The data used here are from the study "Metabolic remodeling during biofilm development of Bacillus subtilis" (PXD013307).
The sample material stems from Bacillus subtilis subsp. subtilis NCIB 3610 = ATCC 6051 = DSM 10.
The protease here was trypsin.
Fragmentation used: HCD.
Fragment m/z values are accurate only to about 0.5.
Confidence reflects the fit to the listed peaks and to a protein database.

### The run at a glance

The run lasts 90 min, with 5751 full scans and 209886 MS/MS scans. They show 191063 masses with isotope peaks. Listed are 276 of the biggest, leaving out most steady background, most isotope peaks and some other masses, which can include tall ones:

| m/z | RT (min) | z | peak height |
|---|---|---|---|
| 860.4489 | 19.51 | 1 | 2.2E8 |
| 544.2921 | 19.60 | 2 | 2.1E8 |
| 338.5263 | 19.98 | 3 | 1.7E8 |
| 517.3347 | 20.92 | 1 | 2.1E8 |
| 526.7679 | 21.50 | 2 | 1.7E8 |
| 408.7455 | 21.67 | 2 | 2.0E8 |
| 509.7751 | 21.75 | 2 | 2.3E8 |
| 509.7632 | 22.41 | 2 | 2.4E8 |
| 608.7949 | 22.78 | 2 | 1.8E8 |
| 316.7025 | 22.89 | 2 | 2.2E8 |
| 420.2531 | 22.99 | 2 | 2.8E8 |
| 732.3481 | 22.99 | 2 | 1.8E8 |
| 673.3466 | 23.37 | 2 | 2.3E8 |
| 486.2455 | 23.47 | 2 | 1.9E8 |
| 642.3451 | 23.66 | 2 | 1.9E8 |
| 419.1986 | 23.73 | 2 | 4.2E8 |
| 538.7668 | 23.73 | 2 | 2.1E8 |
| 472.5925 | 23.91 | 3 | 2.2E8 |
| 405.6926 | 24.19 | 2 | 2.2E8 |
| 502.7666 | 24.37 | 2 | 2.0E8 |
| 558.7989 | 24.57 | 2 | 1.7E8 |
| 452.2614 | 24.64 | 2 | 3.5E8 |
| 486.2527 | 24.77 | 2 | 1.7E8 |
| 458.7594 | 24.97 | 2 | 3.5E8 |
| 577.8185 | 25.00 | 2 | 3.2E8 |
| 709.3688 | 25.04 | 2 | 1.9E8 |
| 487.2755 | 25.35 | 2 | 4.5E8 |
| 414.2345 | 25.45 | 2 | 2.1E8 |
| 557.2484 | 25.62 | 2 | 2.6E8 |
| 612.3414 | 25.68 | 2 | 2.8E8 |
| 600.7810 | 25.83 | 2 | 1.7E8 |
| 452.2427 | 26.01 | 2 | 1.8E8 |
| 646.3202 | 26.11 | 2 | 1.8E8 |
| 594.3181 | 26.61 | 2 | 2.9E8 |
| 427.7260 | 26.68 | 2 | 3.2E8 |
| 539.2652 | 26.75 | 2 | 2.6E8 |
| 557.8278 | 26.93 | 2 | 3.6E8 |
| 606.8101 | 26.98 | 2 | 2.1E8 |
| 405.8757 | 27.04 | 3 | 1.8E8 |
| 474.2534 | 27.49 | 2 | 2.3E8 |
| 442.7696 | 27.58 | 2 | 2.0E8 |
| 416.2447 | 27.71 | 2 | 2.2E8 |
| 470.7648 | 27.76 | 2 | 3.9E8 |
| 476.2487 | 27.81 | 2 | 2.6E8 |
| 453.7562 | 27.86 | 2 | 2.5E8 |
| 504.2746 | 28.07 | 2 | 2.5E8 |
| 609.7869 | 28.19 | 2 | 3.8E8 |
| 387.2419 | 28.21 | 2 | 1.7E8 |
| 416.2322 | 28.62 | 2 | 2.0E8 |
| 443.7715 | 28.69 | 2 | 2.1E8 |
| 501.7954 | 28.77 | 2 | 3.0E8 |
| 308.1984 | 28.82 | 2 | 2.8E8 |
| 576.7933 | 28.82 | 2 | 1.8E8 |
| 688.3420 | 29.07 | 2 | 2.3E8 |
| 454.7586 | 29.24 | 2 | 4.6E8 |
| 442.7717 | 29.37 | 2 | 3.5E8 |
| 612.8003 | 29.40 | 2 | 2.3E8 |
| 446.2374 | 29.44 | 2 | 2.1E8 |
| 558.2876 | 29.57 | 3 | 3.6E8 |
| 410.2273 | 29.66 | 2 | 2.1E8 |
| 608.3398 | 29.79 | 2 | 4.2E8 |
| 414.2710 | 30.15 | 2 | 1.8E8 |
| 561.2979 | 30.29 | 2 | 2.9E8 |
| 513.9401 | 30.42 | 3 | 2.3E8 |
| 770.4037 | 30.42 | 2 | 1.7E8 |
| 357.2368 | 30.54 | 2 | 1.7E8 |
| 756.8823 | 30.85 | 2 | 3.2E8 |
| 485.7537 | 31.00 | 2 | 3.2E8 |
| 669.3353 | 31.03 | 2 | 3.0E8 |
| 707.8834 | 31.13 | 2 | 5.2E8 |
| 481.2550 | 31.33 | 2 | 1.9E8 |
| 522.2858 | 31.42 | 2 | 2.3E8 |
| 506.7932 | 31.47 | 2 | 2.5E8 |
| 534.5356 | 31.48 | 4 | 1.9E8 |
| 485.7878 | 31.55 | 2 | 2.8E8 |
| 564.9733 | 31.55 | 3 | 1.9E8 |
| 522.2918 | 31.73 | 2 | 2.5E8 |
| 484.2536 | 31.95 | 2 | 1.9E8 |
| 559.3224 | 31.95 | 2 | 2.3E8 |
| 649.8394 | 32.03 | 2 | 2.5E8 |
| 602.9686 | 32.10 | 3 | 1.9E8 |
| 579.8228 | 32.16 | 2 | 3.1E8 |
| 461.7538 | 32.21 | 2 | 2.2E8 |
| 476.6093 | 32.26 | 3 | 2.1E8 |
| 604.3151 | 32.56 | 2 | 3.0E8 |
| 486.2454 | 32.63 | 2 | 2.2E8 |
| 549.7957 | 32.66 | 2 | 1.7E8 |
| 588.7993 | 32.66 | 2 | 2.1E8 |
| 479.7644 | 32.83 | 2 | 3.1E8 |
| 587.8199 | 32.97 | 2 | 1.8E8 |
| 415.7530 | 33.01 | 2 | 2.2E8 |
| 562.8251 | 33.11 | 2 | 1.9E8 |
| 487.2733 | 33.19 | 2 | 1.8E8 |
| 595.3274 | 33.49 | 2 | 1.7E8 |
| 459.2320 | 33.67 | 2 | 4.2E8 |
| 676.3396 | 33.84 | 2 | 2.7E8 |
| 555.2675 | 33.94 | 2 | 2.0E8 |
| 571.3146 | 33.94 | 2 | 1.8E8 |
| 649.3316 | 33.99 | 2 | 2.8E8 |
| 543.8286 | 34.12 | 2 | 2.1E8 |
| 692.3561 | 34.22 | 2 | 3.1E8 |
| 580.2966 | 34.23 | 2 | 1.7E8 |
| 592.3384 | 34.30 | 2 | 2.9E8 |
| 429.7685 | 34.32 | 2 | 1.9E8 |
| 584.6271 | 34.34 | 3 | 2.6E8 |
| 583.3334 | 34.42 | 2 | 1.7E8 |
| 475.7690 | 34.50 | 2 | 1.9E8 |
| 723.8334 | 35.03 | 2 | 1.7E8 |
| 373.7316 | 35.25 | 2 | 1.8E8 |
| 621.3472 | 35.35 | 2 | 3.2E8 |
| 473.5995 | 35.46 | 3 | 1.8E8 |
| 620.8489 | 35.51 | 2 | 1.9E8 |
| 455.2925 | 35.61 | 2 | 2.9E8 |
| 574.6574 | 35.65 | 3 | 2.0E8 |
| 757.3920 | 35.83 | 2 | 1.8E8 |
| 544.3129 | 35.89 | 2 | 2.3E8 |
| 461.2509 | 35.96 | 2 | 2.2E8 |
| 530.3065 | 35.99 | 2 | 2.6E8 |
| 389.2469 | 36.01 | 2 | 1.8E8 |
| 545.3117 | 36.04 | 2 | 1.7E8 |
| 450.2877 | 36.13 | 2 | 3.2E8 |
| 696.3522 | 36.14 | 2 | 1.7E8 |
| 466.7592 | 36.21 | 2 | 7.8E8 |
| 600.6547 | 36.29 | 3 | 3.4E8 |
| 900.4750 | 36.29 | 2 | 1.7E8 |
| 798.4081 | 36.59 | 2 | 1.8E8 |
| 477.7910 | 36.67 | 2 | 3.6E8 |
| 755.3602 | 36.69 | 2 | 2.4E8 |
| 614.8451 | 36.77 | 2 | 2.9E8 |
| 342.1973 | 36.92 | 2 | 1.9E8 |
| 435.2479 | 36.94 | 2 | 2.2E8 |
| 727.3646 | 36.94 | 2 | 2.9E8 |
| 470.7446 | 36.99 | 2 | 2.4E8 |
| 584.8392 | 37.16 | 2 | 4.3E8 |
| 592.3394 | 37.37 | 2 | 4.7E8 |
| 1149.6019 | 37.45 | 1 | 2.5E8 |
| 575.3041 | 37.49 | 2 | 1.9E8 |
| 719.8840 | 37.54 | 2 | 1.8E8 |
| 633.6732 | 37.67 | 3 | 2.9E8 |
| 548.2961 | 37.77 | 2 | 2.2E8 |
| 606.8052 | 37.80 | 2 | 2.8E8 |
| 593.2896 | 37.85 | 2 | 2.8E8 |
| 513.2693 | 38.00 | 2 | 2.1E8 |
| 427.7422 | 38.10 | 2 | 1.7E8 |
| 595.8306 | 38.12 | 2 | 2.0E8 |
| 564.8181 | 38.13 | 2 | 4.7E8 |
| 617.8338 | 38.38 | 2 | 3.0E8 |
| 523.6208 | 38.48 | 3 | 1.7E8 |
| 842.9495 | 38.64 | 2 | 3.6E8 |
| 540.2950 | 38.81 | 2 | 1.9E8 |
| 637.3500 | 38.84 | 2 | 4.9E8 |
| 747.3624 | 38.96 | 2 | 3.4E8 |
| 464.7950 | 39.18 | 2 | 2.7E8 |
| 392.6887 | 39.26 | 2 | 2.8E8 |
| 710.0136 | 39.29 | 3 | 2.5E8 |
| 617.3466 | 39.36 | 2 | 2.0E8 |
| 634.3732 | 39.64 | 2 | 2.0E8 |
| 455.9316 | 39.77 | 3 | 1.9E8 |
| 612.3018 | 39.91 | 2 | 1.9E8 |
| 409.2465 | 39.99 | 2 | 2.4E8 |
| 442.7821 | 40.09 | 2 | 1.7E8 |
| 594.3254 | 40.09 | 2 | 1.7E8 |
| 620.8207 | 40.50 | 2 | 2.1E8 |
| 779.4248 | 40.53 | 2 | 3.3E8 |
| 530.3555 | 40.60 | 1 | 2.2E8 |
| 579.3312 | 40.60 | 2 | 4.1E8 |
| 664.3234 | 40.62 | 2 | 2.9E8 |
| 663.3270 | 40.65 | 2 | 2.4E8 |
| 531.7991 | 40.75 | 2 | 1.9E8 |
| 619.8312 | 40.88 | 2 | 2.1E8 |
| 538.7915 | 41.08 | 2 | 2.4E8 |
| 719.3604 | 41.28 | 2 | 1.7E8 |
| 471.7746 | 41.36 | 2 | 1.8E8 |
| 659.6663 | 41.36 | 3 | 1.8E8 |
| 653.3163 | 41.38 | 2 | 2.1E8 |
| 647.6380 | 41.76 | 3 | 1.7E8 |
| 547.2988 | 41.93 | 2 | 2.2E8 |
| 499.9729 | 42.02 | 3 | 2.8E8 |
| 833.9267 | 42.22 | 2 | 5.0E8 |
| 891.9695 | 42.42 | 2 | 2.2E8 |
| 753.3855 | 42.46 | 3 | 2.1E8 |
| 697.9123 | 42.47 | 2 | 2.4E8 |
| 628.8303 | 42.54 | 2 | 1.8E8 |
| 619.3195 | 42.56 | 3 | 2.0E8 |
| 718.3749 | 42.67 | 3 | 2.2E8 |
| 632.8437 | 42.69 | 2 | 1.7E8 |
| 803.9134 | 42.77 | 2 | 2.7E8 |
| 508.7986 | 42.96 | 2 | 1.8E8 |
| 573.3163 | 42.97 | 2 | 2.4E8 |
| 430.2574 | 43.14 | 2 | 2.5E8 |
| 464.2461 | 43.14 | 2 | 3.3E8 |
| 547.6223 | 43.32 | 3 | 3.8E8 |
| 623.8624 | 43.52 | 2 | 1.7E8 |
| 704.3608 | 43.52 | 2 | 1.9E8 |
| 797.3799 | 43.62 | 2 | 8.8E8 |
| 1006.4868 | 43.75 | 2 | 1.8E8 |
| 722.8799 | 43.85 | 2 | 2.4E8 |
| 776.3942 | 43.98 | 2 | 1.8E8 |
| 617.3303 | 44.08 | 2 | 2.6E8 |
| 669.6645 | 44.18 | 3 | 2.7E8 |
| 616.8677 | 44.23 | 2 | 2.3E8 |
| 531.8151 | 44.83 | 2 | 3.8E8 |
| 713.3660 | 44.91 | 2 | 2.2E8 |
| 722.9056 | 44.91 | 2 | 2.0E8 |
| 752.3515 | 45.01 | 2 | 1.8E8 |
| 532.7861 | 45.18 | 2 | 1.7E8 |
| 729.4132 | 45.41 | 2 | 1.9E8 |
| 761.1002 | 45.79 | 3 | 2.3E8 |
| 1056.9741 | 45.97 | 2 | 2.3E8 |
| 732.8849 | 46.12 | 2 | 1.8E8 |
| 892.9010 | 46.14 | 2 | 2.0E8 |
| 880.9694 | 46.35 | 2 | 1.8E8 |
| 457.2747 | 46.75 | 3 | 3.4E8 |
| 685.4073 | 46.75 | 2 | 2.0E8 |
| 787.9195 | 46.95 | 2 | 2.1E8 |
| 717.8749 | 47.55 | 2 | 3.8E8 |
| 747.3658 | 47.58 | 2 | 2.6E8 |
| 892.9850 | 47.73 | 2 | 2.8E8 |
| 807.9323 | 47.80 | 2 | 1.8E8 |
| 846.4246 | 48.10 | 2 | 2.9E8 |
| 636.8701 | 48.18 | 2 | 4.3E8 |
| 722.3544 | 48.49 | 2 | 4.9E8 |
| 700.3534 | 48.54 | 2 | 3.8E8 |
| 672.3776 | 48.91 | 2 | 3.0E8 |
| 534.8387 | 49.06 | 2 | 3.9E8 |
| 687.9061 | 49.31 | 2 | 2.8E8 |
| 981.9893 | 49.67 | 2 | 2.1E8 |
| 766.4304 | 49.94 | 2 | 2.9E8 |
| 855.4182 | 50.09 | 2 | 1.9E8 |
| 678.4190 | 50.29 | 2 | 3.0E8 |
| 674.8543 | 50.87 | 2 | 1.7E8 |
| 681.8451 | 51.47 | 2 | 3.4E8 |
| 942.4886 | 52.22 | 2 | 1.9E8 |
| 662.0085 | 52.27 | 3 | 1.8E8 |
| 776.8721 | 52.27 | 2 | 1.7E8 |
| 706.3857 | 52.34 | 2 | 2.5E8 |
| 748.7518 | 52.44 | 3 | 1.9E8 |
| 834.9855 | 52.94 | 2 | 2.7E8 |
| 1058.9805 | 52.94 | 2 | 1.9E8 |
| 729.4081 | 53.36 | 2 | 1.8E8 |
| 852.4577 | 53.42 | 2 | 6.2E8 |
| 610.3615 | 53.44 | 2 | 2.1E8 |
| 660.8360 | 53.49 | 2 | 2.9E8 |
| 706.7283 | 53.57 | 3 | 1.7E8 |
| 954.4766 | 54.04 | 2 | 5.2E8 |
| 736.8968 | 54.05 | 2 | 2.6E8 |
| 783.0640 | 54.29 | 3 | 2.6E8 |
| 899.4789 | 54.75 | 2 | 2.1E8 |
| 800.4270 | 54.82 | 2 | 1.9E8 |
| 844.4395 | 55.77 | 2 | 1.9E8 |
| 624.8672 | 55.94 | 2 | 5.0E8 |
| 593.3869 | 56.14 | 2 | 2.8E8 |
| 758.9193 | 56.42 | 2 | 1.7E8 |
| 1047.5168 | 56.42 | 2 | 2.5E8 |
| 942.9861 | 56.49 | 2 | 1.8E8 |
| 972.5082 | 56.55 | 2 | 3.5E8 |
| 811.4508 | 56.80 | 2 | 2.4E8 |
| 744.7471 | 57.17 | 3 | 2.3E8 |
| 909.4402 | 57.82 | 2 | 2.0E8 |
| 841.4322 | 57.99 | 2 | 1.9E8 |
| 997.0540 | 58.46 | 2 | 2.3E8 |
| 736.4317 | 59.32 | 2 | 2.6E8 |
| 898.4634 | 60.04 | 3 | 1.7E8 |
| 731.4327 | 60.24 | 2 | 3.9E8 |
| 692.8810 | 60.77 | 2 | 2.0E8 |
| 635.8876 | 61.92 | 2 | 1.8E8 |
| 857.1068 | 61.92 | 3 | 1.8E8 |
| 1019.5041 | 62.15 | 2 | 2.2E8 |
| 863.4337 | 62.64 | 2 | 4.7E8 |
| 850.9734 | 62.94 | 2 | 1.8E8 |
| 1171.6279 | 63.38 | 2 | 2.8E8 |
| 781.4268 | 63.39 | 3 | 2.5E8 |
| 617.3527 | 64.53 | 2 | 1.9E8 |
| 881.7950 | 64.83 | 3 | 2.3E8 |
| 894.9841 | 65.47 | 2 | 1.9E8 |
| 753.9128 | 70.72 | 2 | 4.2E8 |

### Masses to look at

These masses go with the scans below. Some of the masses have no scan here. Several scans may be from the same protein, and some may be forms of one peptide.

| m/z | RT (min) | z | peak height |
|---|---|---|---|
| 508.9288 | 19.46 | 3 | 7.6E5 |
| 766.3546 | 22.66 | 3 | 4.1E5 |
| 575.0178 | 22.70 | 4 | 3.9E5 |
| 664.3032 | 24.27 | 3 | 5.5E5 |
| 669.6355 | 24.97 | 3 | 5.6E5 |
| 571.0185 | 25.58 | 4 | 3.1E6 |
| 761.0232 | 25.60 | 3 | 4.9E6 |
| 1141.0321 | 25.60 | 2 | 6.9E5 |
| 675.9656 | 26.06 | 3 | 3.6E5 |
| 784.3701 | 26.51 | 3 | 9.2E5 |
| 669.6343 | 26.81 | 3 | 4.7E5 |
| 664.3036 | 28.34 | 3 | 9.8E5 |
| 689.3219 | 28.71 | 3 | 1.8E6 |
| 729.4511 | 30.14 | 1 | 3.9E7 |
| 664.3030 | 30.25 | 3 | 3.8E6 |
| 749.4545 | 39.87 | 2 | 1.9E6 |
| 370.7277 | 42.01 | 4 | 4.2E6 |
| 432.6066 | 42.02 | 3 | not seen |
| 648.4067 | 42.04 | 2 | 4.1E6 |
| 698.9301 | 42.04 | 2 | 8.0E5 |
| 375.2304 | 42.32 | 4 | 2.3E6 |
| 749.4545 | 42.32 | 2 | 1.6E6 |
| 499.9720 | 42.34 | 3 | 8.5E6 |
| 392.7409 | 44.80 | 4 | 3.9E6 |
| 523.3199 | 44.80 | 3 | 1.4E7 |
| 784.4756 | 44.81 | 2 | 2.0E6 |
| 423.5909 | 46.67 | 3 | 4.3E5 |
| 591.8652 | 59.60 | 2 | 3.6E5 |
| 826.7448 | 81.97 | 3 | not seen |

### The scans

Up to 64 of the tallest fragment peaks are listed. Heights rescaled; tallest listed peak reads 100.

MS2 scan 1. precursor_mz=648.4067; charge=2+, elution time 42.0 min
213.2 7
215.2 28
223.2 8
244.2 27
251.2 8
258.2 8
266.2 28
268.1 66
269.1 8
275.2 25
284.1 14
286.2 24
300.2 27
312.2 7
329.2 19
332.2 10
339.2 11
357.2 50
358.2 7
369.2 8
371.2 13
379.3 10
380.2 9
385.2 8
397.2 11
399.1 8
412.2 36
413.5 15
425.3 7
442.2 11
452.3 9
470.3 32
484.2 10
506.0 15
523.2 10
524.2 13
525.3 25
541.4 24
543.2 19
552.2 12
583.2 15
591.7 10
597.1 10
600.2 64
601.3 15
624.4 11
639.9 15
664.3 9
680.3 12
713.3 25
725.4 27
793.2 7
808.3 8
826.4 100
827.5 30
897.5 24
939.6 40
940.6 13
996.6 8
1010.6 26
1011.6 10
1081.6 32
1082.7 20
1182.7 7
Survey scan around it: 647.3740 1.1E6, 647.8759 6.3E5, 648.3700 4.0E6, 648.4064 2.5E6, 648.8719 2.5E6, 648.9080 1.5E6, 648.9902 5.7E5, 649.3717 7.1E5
Best match: LTAAITTVLHKK (99%)
Protein: Elongation factor Tu (tuf, P33166)
Fragment ions:
mz,ion
826.4,y7
268.1,b3-H2O
357.2,b4
939.6,y8
412.2,y3
470.3,b5
1081.6,y10
827.5,y7 M+1
215.2,b2
725.4,y6
1010.6,y9
275.2,y2
525.3,y4
286.2,b3
541.4,y10(2+)
1082.7,y10 M+1
329.2,a4
506.0,y9(2+)
940.6,y8 M+1
624.4,y5
442.2,a5
339.2,b4-H2O
1011.6,y9 M+1
452.3,b5-H2O
808.3,y7-H2O
358.2,b4 M+1
1182.7,y11

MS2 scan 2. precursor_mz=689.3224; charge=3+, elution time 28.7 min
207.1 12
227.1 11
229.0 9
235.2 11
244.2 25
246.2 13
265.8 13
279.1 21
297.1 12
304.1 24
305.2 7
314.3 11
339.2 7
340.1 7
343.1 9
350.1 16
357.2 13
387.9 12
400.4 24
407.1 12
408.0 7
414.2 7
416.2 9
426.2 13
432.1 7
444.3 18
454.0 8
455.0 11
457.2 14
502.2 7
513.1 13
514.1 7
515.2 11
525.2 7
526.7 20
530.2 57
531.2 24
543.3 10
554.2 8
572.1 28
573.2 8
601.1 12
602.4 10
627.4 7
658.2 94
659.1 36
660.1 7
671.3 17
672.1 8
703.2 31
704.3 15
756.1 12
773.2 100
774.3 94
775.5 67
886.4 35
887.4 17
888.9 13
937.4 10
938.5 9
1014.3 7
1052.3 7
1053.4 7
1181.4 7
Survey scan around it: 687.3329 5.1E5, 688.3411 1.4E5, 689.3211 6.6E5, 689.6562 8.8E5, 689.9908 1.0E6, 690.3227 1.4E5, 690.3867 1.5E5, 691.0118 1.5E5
Best match: SGK(but)GTAMAYDQIDGAPEER (80%)
Protein: Elongation factor Tu (tuf, P33166), if the peptide is right
Fragment ions:
mz,ion
773.2,y7
658.2,y6
530.2,y4
659.1,y6 M+1
886.4,y8
703.2,b7
572.1,b6
531.2,y4 M+1
304.1,y2
526.7,b10(2+)
887.4,y8 M+1
704.3,b7 M+1
513.1,y4-NH3
265.8,y4(2+)
756.1,y7-NH3 or b8-H2O
601.1,y5
387.9,b8(2+)
937.4,b9
343.1,b3
554.2,b6-H2O
573.2,b6 M+1
1052.3,b10
1014.3,y9

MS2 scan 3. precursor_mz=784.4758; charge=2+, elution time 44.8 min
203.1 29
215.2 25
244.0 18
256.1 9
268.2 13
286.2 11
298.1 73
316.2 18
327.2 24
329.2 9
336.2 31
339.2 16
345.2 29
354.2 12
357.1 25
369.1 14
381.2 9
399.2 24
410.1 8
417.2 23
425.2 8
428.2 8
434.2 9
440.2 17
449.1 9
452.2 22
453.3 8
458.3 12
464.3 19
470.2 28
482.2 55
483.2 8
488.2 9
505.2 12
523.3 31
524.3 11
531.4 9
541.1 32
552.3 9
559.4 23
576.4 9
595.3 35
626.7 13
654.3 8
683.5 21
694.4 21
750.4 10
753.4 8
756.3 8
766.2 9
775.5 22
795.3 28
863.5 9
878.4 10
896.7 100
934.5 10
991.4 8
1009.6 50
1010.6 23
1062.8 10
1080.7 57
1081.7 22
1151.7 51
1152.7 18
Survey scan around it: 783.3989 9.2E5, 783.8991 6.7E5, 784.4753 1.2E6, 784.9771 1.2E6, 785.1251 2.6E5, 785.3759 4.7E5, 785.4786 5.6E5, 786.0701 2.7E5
Best match: TTLTAAITTVLHK(but)K (90%)
Protein: Elongation factor Tu (tuf, P33166)
Fragment ions:
mz,ion
896.7,y7
298.1,b3-H2O
1080.7,y9
482.2,y3
1151.7,y10
1009.6,y8
595.3,y4
541.1,y9(2+)
345.2,y2
203.1,b2
795.3,y6
470.2,b5-H2O
327.2,y2-H2O
399.2,b4-H2O
417.2,b4
559.4,b6
1010.6,y8 M+1
775.5,precursor-H2O(2+)
1081.7,y9 M+1
683.5,y12(2+)
694.4,y5
464.3,y3-H2O
316.2,b3
1152.7,y10 M+1
531.4,a6
576.4,y10(2+)
488.2,b5
654.3,b7-H2O
483.2,y3 M+1
756.3,b8-NH3
991.4,y8-H2O

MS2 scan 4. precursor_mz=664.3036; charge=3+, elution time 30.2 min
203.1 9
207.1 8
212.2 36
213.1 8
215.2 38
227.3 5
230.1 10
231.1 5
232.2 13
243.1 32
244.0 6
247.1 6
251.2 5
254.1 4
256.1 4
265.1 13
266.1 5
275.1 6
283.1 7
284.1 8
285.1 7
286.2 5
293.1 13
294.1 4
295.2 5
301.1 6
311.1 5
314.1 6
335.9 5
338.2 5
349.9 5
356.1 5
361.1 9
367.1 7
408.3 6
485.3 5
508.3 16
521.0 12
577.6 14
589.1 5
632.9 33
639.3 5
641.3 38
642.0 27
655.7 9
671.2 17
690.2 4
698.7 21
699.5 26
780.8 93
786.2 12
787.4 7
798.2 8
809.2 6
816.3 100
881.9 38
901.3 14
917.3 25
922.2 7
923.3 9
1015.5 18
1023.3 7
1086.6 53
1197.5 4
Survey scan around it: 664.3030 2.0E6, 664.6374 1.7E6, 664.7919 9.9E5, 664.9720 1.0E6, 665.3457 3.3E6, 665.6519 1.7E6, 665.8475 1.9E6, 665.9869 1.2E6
Best match: GTAMAYDQID(-h2o)GAPEERER (75%)
Protein: Elongation factor Tu (tuf, P33166), if the peptide is right
Fragment ions:
mz,ion
816.3,y14(2+)
780.8,y13(2+)
881.9,y15(2+)
641.3,y11(2+)
212.2,b3-H2O
917.3,y16(2+)
698.7,y12(2+)
577.6,y10(2+)
521.0,y9(2+)
230.1,b3
361.1,b4
408.3,y6(2+)
295.2,y4(2+)

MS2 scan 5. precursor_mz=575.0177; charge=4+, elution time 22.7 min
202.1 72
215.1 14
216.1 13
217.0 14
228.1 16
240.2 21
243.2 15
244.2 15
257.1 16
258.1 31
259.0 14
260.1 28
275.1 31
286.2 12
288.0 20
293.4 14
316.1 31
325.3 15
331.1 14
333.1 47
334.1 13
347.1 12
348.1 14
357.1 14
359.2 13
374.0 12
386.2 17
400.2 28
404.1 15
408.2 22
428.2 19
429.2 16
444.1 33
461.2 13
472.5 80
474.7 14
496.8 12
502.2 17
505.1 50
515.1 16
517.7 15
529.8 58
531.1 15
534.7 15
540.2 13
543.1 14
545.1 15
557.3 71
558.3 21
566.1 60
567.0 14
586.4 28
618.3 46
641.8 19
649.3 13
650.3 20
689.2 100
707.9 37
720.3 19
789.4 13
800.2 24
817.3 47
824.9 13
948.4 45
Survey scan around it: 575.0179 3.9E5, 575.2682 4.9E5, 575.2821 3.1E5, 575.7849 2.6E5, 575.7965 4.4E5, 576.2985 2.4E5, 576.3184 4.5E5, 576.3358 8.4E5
Best match: SGKGTAM(ox)AYDQIDGAPEERER (99%)
Protein: Elongation factor Tu (tuf, P33166)
Fragment ions:
mz,ion
472.5,y12(3+) or y8(2+)
529.8,y9(2+)
707.9,y12(2+)
586.4,y10(2+)
650.3,y11(2+)
720.3,b8
502.2,b6
325.3,b7(2+)
824.9,y14(2+)
789.4,y13(2+)
649.3,b7

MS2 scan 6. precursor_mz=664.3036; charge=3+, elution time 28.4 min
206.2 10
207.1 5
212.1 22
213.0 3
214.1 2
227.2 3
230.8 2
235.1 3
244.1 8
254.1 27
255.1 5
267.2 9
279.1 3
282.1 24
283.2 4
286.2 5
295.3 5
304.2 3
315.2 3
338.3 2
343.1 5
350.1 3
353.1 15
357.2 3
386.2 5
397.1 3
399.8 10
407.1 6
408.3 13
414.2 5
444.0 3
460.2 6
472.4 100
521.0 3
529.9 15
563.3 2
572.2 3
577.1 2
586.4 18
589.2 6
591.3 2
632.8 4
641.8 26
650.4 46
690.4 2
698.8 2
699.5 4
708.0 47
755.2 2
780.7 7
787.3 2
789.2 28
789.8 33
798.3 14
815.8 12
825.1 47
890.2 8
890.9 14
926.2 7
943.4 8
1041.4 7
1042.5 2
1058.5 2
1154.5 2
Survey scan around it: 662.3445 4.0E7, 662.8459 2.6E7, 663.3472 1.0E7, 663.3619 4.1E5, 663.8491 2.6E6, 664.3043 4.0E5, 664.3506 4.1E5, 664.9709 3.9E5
Relative to scan 5, this peptide measures about 306.15 Da lighter. Recurring here: that scan's y9(2+), y10(2+), y11(2+), y12(2+), y13(2+) and y14(2+). Moved by the same mass: that scan's b7 to 343.1 (b4 here), b8 to 414.2 (b5 here).
Best match: GT(-h2o)AMAYDQIDGAPEERER (85%)
Protein: Elongation factor Tu (tuf, P33166)
Fragment ions:
mz,ion
472.4,y12(3+) or y8(2+)
708.0,y12(2+)
825.1,y14(2+)
650.4,y11(2+)
789.8,y13(2+)
641.8,y11-NH3(2+) or y11-H2O(2+)
212.1,b3
586.4,y10(2+)
529.9,y9(2+)
798.3,y6-NH3
890.9,y15(2+)
408.3,y6(2+)
943.4,y8
589.2,y4
460.2,y3
414.2,b5
343.1,b4
572.2,y4-NH3
304.2,y2
1058.5,y9

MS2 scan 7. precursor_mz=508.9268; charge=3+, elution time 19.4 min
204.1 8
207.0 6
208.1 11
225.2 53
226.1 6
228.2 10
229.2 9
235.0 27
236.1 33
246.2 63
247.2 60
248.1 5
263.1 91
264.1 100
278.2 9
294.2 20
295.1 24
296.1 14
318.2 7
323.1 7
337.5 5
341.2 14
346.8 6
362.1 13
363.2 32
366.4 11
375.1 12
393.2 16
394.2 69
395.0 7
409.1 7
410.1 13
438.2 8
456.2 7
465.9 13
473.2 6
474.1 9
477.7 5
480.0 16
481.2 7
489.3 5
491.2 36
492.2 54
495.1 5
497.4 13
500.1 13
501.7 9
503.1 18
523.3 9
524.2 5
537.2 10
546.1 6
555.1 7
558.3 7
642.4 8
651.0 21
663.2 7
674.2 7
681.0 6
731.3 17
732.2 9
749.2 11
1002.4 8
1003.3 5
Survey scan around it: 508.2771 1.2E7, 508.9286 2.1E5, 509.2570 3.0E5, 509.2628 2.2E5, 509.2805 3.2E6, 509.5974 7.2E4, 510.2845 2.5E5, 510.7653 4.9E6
Best match: unassigned

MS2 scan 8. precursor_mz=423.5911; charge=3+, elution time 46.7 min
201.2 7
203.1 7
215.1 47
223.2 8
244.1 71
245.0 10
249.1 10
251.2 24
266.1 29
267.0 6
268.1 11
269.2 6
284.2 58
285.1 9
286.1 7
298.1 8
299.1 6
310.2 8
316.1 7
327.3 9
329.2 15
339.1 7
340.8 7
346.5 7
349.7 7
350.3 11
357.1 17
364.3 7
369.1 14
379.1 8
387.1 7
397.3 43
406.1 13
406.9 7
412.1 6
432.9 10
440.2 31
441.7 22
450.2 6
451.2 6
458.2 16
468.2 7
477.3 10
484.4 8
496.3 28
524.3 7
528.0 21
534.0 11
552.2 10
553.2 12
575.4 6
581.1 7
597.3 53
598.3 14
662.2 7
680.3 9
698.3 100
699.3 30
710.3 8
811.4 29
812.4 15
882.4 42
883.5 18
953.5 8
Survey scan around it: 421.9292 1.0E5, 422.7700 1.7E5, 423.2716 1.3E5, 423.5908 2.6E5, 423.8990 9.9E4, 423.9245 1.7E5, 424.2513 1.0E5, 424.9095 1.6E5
Best match: TLTAAITTVLHK (99%)
Protein: Elongation factor Tu (tuf, P33166)
Fragment ions:
mz,ion
698.3,y6
284.2,y2
597.3,y5
215.1,b2
397.3,y3
882.4,y8
440.2,b5-H2O
699.3,y6 M+1
811.4,y7
266.1,y2-H2O
496.3,y4
441.7,y8(2+)
528.0,y10(2+)
883.5,y8 M+1
458.2,b5
812.4,y7 M+1
369.1,b4-H2O
598.3,y5 M+1
406.1,y7(2+)
477.3,y9(2+)
298.1,b3-H2O
379.1,y3-H2O
484.4,b10-H2O(2+)
953.5,y9
316.1,b3
349.7,y6(2+)

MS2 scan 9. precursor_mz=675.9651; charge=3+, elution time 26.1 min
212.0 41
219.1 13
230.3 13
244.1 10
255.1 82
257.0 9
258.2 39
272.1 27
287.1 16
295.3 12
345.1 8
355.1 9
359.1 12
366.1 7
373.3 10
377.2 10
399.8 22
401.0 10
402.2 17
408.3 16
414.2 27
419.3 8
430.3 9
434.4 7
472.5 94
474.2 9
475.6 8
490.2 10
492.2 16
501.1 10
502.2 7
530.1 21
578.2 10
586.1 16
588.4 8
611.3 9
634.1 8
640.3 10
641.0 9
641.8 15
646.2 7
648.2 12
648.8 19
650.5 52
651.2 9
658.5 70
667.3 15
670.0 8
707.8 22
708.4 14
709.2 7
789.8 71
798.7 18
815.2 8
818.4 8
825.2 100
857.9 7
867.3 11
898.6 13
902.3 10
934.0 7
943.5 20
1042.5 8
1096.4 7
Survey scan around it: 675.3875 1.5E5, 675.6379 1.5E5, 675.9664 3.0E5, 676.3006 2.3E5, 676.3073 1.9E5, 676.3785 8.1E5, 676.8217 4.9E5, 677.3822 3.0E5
Relative to scan 5, this peptide measures about 271.17 Da lighter. Recurring here: scan 5's y9(2+), y11(2+), y13(2+) and y14(2+).
Best match: GTAM(ox)AYDQ(deam)IDGAPEERER (80%) or GTAM(ox)AYDQIDGAPEERER with an M+1 precursor (10%)
Protein: Elongation factor Tu (tuf, P33166)
Fragment ions, taking the likeliest candidate:
mz,ion
825.2,y14(2+)
472.5,y8(2+) or y12(3+)
789.8,y13(2+)
650.5,y11(2+)
212.0,b3-H2O
530.1,y9(2+)
943.5,y8
408.3,y6(2+)
287.1,y2-NH3
708.4,y12(2+) or b7-H2O
230.3,b3
295.3,y4(2+)
359.1,b4-H2O
377.2,b4
611.3,b6
430.3,b5-H2O
670.0,precursor-H2O(3+)
475.6,b9-H2O(2+)
815.2,y6
434.4,y11(3+)

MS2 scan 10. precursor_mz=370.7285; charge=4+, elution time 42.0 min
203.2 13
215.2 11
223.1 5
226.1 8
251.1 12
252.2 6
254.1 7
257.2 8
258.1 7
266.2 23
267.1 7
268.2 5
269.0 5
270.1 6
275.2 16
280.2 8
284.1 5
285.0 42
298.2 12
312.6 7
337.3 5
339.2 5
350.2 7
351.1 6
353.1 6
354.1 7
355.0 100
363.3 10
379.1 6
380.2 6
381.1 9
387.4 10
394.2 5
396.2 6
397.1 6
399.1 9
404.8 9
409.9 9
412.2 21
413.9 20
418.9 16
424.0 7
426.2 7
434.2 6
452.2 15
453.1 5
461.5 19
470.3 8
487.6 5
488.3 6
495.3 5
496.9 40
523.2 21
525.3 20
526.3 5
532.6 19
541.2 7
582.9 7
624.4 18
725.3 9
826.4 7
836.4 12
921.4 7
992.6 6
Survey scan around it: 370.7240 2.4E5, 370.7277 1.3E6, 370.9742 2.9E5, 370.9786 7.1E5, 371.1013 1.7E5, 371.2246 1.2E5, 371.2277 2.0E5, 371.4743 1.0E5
Best match: unknown

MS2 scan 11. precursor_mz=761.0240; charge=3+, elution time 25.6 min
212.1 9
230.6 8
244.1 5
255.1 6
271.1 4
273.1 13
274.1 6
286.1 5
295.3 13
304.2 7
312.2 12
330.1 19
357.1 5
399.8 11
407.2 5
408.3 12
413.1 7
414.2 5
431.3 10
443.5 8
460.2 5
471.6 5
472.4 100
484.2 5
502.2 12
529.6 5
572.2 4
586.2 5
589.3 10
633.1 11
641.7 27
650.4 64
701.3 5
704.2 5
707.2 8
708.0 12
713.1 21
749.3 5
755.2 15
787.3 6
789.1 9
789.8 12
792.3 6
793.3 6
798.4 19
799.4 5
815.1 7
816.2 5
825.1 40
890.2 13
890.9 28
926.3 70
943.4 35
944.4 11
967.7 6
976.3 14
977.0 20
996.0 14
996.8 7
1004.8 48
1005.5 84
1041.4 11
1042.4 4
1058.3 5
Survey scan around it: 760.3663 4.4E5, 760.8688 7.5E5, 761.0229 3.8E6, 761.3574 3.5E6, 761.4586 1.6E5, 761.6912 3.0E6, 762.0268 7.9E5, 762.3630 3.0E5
Relative to scan 5, the neutral mass is about 15.99 Da lighter. The peaks in common include that scan's b6, y10(2+), y11(2+), y12(2+), y13(2+) and y14(2+). Moved by the same mass: scan 5's b7 to 633.1, b8 to 704.2.
Best match: SGKGTAMAYDQIDGAPEERER (99%)
Protein: Elongation factor Tu (tuf, P33166)
Fragment ions:
mz,ion
472.4,y12(3+) or y8(2+)
926.3,y16(2+)
650.4,y11(2+)
1004.8,y18(2+)
825.1,y14(2+)
943.4,y8
713.1,y19(3+)
330.1,b4
798.4,y6-NH3
755.2,precursor-H2O(3+)
996.0,y18-H2O(2+)
976.3,y17(2+)
890.2,y15(2+)
273.1,b3
295.3,y4(2+)
312.2,b4-H2O
408.3,y6(2+)
789.8,y13(2+)
708.0,y12(2+)
502.2,b6
944.4,y8 M+1
1041.4,y9-NH3
633.1,b7
589.3,y4
431.3,b5
230.6,y3(2+)
413.1,b5-H2O
304.2,y2
255.1,b3-H2O
484.2,b6-H2O
704.2,b8
460.2,y3
1058.3,y9
586.2,y10(2+)
799.4,y6-NH3 M+1
701.3,y5-NH3
572.2,y4-NH3
1042.4,y9-NH3 M+1

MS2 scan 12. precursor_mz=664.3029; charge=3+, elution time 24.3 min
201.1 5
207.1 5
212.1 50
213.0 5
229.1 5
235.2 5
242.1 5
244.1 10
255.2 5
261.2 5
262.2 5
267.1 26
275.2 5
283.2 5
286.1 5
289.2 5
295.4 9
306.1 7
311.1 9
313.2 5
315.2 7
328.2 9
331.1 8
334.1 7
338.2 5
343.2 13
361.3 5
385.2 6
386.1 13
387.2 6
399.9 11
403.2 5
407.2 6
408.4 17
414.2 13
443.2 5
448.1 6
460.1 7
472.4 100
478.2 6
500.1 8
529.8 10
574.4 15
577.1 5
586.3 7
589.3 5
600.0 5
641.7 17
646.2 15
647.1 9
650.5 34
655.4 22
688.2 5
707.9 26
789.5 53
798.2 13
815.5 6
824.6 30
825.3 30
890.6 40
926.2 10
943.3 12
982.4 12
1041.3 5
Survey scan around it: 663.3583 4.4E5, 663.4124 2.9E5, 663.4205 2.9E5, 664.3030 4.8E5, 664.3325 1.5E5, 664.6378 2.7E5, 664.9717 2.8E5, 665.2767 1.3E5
Same precursor as scan 6, but 4 min earlier. Recurring here: scan 6's y8, y9(2+), y10(2+), y11(2+), y12(2+), y13(2+), y14(2+) and y15(2+).
Best match: GT(-h2o)AMAYDQIDGAPEERER (85%)
Protein: Elongation factor Tu (tuf, P33166)
Fragment ions:
mz,ion
472.4,y12(3+) or y8(2+)
789.5,y13(2+)
212.1,b3
890.6,y15(2+)
650.5,y11(2+)
825.3,y14(2+)
707.9,y12(2+)
408.4,y6(2+)
414.2,b5
798.2,y6-NH3
386.1,a5
343.2,b4
943.3,y8
926.2,y16(2+)
529.8,y9(2+)
295.4,y4(2+)
586.3,y10(2+)
460.1,y3
815.5,y6
589.3,y4
443.2,y3-NH3

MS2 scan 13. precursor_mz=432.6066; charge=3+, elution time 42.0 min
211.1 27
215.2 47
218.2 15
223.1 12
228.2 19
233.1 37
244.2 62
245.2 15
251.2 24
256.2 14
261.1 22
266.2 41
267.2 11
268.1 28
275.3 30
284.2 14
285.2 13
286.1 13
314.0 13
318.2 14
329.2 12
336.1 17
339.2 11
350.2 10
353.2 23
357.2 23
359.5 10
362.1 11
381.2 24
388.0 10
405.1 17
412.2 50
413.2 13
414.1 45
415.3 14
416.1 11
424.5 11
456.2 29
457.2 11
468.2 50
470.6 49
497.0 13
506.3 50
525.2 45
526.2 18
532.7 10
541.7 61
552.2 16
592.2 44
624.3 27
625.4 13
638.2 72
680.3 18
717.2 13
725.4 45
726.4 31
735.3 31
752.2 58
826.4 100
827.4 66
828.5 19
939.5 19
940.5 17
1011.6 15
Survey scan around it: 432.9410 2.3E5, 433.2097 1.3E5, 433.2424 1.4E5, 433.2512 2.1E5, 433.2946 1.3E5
Same neutral mass as scan 1, at another charge and at about the same time. The peaks in common include scan 1's y3, y4, y5, y6, y7, y8, y9(2+) and y10(2+).
Best match: LTAAITTVLHKK (99%)
Protein: Elongation factor Tu (tuf, P33166)
Fragment ions:
mz,ion
826.4,y7
827.4,y7 M+1
541.7,y10(2+)
412.2,y3
506.3,y9(2+)
470.6,y8(2+)
215.2,b2
525.2,y4
414.1,y7(2+)
725.4,y6
592.2,y11(2+)
275.3,y2
268.1,b3-H2O
624.3,y5
357.2,b4
939.5,y8
526.2,y4 M+1
286.1,b3 or b6(2+)
413.2,y3 M+1
314.0,y8(3+)
625.4,y5 M+1
339.2,b4-H2O

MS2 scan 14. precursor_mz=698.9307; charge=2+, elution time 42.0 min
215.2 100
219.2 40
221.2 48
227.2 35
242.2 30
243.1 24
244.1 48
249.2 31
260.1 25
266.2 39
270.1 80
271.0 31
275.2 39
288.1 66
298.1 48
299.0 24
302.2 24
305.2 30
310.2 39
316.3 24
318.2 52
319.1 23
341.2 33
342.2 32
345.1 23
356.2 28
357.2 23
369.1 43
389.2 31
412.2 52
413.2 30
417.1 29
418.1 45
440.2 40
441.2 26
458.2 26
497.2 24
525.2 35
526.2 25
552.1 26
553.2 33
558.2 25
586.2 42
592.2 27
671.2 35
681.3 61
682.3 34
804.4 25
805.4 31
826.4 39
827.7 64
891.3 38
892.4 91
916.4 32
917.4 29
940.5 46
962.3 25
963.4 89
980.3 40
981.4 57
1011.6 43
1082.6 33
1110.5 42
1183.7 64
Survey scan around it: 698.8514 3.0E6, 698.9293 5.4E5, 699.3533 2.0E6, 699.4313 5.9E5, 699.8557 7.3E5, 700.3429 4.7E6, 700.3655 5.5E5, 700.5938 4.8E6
Against scan 1, the neutral mass is about 101.05 Da heavier. The two peak together, so the shorter may have broken off the longer in the ion source. Recurring here: that scan's y2, y3, y4 and y7. Shifted by that mass, divided by the ion's charge: scan 1's b2 to 316.3 (b3 here), b4 to 458.2 (b5 here), y10(2+) to 592.2 (y11(2+) here).
Best match: TLTAAITTVLHKK (99%)
Protein: Elongation factor Tu (tuf, P33166)
Fragment ions:
mz,ion
215.2,b2
288.1,a3
412.2,y3
298.1,b3-H2O
369.1,b4-H2O
440.2,b5-H2O
826.4,y7
275.2,y2
525.2,y4
592.2,y11(2+)
458.2,b5
316.3,b3

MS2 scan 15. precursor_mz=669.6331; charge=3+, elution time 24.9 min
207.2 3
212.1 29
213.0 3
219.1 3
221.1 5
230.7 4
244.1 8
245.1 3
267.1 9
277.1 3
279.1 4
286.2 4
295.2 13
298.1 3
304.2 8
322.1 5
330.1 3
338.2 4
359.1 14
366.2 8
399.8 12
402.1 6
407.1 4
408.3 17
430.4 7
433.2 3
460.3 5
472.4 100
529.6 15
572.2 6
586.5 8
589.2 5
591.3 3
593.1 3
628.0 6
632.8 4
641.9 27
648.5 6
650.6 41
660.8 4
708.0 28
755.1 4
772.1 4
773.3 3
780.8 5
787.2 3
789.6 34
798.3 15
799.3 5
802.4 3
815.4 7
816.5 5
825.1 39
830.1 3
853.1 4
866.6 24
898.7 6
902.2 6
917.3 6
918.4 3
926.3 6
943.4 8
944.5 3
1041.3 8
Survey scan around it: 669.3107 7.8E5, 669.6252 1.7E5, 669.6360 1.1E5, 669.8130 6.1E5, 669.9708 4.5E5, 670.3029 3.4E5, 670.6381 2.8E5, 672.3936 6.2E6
Relative to scan 6, the neutral mass is about 15.99 Da heavier. Shared peaks include that scan's y6(2+), y8, y9(2+), y10(2+), y11(2+), y12(2+), y13(2+) and y14(2+). Shifted by that mass: that scan's b4 to 359.1.
Best match: GT(-h2o)AM(ox)AYDQIDGAPEERER (85%)
Protein: Elongation factor Tu (tuf, P33166)
Fragment ions:
mz,ion
472.4,y12(3+) or y8(2+)
650.6,y11(2+)
825.1,y14(2+)
789.6,y13(2+)
212.1,b3
708.0,y12(2+)
408.3,y6(2+)
798.3,y6-NH3
529.6,y9(2+)
359.1,b4
295.2,y4(2+)
943.4,y8
586.5,y10(2+)
304.2,y2
815.4,y6
572.2,y4-NH3
460.3,y3
816.5,y6 M+1
799.3,y6-NH3 M+1
286.2,y2-H2O
944.5,y8 M+1

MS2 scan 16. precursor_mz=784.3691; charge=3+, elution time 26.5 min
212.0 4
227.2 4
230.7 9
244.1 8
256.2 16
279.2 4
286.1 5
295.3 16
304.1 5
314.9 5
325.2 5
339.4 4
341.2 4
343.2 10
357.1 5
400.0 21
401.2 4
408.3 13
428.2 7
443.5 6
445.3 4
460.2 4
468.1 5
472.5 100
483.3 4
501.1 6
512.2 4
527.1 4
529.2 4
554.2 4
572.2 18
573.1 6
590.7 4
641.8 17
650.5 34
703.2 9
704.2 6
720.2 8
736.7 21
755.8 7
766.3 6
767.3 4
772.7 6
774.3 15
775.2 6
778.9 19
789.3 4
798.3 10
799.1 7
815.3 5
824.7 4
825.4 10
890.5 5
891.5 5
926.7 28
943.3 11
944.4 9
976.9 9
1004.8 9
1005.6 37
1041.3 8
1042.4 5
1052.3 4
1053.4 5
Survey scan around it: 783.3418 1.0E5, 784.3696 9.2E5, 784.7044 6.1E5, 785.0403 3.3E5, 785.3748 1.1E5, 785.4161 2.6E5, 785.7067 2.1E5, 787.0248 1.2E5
Against scan 11, this peptide measures about 70.04 Da heavier. The peaks in common include scan 11's y3, y3(2+), y4(2+), y6(2+), y8, y11(2+), y15(2+) and y18(2+). Moved by the same mass: that scan's b4 to 400.0, b5 to 501.1, b6 to 572.2, b7 to 703.2, b8 to 774.3.
Best match: SGK(but)GTAMAYDQIDGAPEERER (60%)
Protein: Elongation factor Tu (tuf, P33166), if the peptide is right
Fragment ions:
mz,ion
472.5,y12(3+) or y8(2+)
650.5,y11(2+)
400.0,b4
572.2,b6
641.8,y11-NH3(2+) or y11-H2O(2+)
295.3,y4(2+)
774.3,b8
408.3,y6(2+)
943.3,y8
798.3,y6-NH3
343.2,b3 or b7-H2O(2+)
230.7,y3(2+)
1004.8,y18(2+)
703.2,b7
976.9,y17(2+)
1041.3,y9-NH3
501.1,b5
573.1,b6 M+1
775.2,b8 M+1
304.1,y2
890.5,y15(2+)
1042.4,y9-NH3 M+1
815.3,y6
1052.3,b10
554.2,b6-H2O
460.2,y3
590.7,b11(2+)
789.3,y13(2+)
483.3,b5-H2O
401.2,b4 M+1

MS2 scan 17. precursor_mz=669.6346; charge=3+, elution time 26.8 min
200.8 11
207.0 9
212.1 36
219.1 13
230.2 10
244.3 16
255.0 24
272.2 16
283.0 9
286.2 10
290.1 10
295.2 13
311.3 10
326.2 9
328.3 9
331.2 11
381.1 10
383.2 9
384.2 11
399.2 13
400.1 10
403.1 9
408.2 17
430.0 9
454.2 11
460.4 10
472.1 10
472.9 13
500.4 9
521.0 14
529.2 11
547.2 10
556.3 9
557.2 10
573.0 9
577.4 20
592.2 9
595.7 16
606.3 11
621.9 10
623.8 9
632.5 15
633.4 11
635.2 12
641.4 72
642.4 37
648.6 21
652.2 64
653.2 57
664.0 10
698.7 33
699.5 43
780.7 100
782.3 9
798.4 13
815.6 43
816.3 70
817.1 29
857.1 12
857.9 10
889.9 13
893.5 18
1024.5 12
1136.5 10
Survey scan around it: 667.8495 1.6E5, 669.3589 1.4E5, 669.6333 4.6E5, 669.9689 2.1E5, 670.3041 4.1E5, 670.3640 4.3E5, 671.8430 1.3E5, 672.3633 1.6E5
Best match: GTAM(ox)AYDQID(-h2o)GAPEERER (45%) or GTAM(ox)AYDQIDGAPE(-h2o)ERER (15%) or GTAM(ox)AYDQIDGAPEERE(-h2o)R (15%) or GTAM(ox)AYDQIDGAPEE(-h2o)RER (10%)
Protein: Elongation factor Tu (tuf, P33166)
Fragment ions, taking the likeliest candidate:
mz,ion
780.7,y13(2+)
641.4,y11(2+)
816.3,y14(2+)
212.1,b3-H2O
698.7,y12(2+)
577.4,y10(2+)
889.9,y15(2+)
295.2,y4(2+)
460.4,y3 or y12-H2O(3+)
230.2,b3

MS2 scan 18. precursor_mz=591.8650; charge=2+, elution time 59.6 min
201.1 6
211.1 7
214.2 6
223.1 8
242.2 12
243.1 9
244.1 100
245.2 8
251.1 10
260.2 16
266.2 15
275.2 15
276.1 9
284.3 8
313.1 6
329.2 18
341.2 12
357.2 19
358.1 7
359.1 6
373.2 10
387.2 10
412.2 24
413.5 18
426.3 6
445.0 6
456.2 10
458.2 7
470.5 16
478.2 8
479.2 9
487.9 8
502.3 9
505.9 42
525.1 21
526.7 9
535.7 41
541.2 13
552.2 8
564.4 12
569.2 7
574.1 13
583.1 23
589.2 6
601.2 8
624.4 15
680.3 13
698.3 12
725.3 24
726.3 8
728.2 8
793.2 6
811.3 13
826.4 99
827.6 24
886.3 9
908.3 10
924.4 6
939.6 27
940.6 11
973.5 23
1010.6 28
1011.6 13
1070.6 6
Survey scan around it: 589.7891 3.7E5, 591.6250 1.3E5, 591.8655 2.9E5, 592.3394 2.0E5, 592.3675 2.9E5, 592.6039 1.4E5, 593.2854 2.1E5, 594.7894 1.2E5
Relative to scan 13, the neutral mass is about 113.08 Da lighter. Recurring here: scan 13's y2, y3, y5, y6, y7, y8, y8(2+) and y9(2+). Shifted by that mass: that scan's b4 to 244.1 (b3 here).
Best match: TAAITTVLHKK (99%)
Protein: Elongation factor Tu (tuf, P33166)
Fragment ions:
mz,ion
244.1,b3
826.4,y7
505.9,y9(2+)
1010.6,y9
939.6,y8
827.6,y7 M+1
412.2,y3
725.3,y6
583.1,precursor-H2O(2+)
357.2,b4
329.2,a4
470.5,y8(2+)
275.2,y2
624.4,y5
1011.6,y9 M+1
541.2,b6-H2O or y10(2+)
940.6,y8 M+1
908.3,b9
726.3,y6 M+1
458.2,b5

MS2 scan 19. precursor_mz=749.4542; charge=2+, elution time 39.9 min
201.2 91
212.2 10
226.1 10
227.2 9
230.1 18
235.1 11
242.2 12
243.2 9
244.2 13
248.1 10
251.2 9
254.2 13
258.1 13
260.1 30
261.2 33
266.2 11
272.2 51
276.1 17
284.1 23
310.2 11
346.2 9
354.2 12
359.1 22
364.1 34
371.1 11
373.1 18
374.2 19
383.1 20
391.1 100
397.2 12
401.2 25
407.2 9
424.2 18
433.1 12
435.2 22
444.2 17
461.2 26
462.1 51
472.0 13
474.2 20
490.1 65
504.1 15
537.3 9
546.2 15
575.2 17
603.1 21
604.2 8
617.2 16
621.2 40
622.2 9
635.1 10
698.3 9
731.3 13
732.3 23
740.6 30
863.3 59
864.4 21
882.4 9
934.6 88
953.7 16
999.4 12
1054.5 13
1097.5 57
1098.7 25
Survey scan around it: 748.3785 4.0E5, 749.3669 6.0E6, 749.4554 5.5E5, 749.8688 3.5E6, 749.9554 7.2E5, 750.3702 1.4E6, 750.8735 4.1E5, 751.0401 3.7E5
Against scan 8, this peptide measures about 229.14 Da heavier. The peaks in common include scan 8's y2, y3, y6, y8 and y9. Shifted by that mass: scan 8's b2 to 444.2 (b4 here).
Best match: KTTLTAAITTVLHK (60%)
Protein: Elongation factor Tu (tuf, P33166), if the peptide is right
Fragment ions:
mz,ion
740.6,precursor-H2O(2+)
284.1,y2
230.1,b2
444.2,b4
953.7,y9
1054.5,y10
397.2,y3
266.2,y2-H2O
212.2,b2-H2O
635.1,y12(2+)
698.3,y6
882.4,y8

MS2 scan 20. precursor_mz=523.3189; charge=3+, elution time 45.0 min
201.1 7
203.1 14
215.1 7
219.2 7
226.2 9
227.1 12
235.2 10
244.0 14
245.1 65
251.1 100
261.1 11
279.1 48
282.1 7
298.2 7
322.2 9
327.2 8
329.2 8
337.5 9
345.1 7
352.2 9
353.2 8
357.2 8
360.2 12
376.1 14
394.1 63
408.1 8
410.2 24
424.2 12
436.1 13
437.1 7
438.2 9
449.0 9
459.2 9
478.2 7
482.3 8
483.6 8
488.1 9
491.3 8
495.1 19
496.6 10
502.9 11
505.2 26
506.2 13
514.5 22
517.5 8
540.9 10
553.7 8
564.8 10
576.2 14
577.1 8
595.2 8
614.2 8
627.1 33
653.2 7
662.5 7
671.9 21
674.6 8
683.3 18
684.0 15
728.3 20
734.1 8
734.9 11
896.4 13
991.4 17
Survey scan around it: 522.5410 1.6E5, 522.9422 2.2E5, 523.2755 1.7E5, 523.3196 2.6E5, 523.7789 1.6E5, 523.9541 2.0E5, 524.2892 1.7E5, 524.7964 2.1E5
Same neutral mass as scan 3, in a different charge state and at about the same time. Shared peaks include scan 3's b5, y2, y3, y4, y7, y9(2+), y10(2+) and y12(2+).
Best match: TTLTAAITTVLHK(but)K (80%) or TTLTAAITTVLHKK(but) (5%)
Protein: Elongation factor Tu (tuf, P33166)
Fragment ions, taking the likeliest candidate:
mz,ion
627.1,y11(2+)
505.2,y8(2+)
683.3,y12(2+)
203.1,b2
576.2,y10(2+)
896.4,y7
540.9,y9(2+)
488.1,b5
449.0,y7(2+)
734.1,y13(2+)
482.3,y3
327.2,y2-H2O
595.2,y4
517.5,precursor-H2O(3+)
345.1,y2
478.2,b10-H2O(2+)

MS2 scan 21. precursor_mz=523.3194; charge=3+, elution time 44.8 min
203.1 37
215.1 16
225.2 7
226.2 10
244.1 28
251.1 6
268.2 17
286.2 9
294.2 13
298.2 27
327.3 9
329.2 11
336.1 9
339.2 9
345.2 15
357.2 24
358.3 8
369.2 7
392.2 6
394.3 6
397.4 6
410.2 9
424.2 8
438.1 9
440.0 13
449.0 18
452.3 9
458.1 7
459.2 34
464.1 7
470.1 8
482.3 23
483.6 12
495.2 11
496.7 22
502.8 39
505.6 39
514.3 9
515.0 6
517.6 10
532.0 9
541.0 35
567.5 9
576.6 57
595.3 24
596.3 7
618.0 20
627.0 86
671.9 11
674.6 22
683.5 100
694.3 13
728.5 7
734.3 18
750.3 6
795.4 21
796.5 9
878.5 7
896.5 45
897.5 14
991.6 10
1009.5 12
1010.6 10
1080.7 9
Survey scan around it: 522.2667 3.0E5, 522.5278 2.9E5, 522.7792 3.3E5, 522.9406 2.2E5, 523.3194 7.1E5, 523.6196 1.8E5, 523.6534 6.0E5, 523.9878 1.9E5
Same neutral mass as scan 3, at another charge and at about the same time. Recurring here: that scan's y5, y6, y7, y8, y9, y9(2+), y10(2+) and y12(2+).
Best match: TTLTAAITTVLHK(but)K (80%) or TTLTAAITTVLHKK(but) (10%)
Protein: Elongation factor Tu (tuf, P33166)
Fragment ions, taking the likeliest candidate:
mz,ion
683.5,y12(2+)
627.0,y11(2+)
576.6,y10(2+)
896.5,y7
505.6,y8(2+)
203.1,b2
541.0,y9(2+)
298.2,y4(2+) or b3-H2O
595.3,y4
482.3,y3
795.4,y6
618.0,y11-H2O(2+)
449.0,y7(2+)
345.2,y2
897.5,y7 M+1
694.3,y5
1009.5,y8
991.6,y8-H2O
517.6,precursor-H2O(3+)
796.5,y6 M+1
567.5,y10-H2O(2+)
1080.7,y9
470.1,b5-H2O
596.3,y4 M+1
878.5,y7-H2O

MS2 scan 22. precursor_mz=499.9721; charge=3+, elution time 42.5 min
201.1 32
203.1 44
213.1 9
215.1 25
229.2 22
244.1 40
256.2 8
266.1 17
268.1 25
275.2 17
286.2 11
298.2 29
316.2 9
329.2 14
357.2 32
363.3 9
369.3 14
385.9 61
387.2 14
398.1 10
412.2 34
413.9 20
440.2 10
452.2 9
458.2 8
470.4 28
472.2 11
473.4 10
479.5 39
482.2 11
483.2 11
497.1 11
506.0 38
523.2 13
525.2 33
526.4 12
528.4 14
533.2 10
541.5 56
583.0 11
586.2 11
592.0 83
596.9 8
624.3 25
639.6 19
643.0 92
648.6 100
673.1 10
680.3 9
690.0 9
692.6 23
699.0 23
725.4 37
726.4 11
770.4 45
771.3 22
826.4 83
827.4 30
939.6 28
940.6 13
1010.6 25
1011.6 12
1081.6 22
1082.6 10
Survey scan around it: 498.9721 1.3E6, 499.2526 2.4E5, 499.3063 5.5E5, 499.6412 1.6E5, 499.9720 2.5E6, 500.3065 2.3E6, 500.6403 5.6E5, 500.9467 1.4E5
Compared with scan 3, this peptide measures about 70.04 Da lighter. Recurring here: scan 3's b2 and b3. Shifted by that mass: that scan's y2 to 275.2, y3 to 412.2, y4 to 525.2, y5 to 624.3, y6 to 725.4.
Best match: TTLTAAITTVLHKK (99%)
Protein: Elongation factor Tu (tuf, P33166)
Fragment ions:
mz,ion
648.6,y12(2+)
592.0,y11(2+)
826.4,y7
541.5,y10(2+)
203.1,b2
506.0,y9(2+)
725.4,y6
412.2,y3
525.2,y4
827.4,y7 M+1
298.2,b3-H2O
470.4,y8(2+)
939.6,y8
624.3,y5
1010.6,y9
699.0,y13(2+)
1081.6,y10
413.9,y7(2+)
275.2,y2
387.2,b8(2+)
940.6,y8 M+1
1011.6,y9 M+1
526.4,y4 M+1
726.4,y6 M+1
1082.6,y10 M+1
316.2,b3
363.3,y6(2+)

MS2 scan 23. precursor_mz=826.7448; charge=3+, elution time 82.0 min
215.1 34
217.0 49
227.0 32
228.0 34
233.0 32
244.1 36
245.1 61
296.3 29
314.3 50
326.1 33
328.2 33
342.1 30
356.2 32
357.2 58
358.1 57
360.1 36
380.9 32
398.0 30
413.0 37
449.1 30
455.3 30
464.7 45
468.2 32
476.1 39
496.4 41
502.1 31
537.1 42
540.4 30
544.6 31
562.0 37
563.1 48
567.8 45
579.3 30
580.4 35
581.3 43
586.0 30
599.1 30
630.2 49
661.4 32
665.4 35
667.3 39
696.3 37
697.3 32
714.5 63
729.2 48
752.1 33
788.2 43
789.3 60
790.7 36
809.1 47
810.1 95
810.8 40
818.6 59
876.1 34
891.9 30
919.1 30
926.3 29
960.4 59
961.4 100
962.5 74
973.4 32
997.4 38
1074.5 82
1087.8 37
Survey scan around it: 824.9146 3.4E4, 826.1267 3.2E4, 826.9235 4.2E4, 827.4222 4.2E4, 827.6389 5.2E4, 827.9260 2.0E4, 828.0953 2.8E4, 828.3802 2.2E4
Best match: none found

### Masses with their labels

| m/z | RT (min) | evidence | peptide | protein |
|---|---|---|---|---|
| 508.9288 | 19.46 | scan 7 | no label | - |
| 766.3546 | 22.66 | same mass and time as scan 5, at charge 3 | SGKGTAM(ox)AYDQIDGAPEERER | tuf |
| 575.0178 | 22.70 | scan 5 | SGKGTAM(ox)AYDQIDGAPEERER | tuf |
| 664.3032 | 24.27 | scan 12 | GT(-h2o)AMAYDQIDGAPEERER | tuf |
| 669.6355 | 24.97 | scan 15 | GT(-h2o)AM(ox)AYDQIDGAPEERER | tuf |
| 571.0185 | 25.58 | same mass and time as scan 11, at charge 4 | SGKGTAMAYDQIDGAPEERER | tuf |
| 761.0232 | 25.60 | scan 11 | SGKGTAMAYDQIDGAPEERER | tuf |
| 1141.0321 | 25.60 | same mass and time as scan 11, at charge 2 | SGKGTAMAYDQIDGAPEERER | tuf |
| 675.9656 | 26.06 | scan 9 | GTAM(ox)AYDQ(deam)IDGAPEERER (uncertain) | tuf |
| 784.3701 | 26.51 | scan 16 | SGK(but)GTAMAYDQIDGAPEERER (uncertain) | tuf, if the peptide is right |
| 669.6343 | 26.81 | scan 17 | GTAM(ox)AYDQID(-h2o)GAPEERER (site uncertain) | tuf |
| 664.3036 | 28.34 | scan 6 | GT(-h2o)AMAYDQIDGAPEERER | tuf |
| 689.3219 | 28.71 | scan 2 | SGK(but)GTAMAYDQIDGAPEER (uncertain) | tuf, if the peptide is right |
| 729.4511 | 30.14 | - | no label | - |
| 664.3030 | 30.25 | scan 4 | GTAMAYDQID(-h2o)GAPEERER (uncertain) | tuf, if the peptide is right |
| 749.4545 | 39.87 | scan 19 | KTTLTAAITTVLHK (uncertain) | tuf, if the peptide is right |
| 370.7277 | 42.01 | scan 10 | no label | - |
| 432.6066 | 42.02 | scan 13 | LTAAITTVLHKK | tuf |
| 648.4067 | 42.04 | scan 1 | LTAAITTVLHKK | tuf |
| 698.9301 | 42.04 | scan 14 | TLTAAITTVLHKK | tuf |
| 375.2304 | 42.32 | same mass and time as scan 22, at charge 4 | TTLTAAITTVLHKK | tuf |
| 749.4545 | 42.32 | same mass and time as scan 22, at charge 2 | TTLTAAITTVLHKK | tuf |
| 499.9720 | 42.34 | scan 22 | TTLTAAITTVLHKK | tuf |
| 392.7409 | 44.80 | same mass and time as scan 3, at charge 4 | TTLTAAITTVLHK(but)K | tuf |
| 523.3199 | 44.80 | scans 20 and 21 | TTLTAAITTVLHK(but)K (site uncertain) | tuf |
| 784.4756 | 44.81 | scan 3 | TTLTAAITTVLHK(but)K | tuf |
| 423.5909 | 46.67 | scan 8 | TLTAAITTVLHK | tuf |
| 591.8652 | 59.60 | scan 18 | TAAITTVLHKK | tuf |
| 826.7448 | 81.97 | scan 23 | no label | - |

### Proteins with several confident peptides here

- Scans 1, 3, 5, 6, 8, 9, 11, 12, 13, 14, 15, 17, 18, 20, 21 and 22: 7 peptides of Elongation factor Tu (tuf, P33166). These scans cover residues 26-60 of its 396 residues. Scans 2, 4, 16 and 19 may belong here too.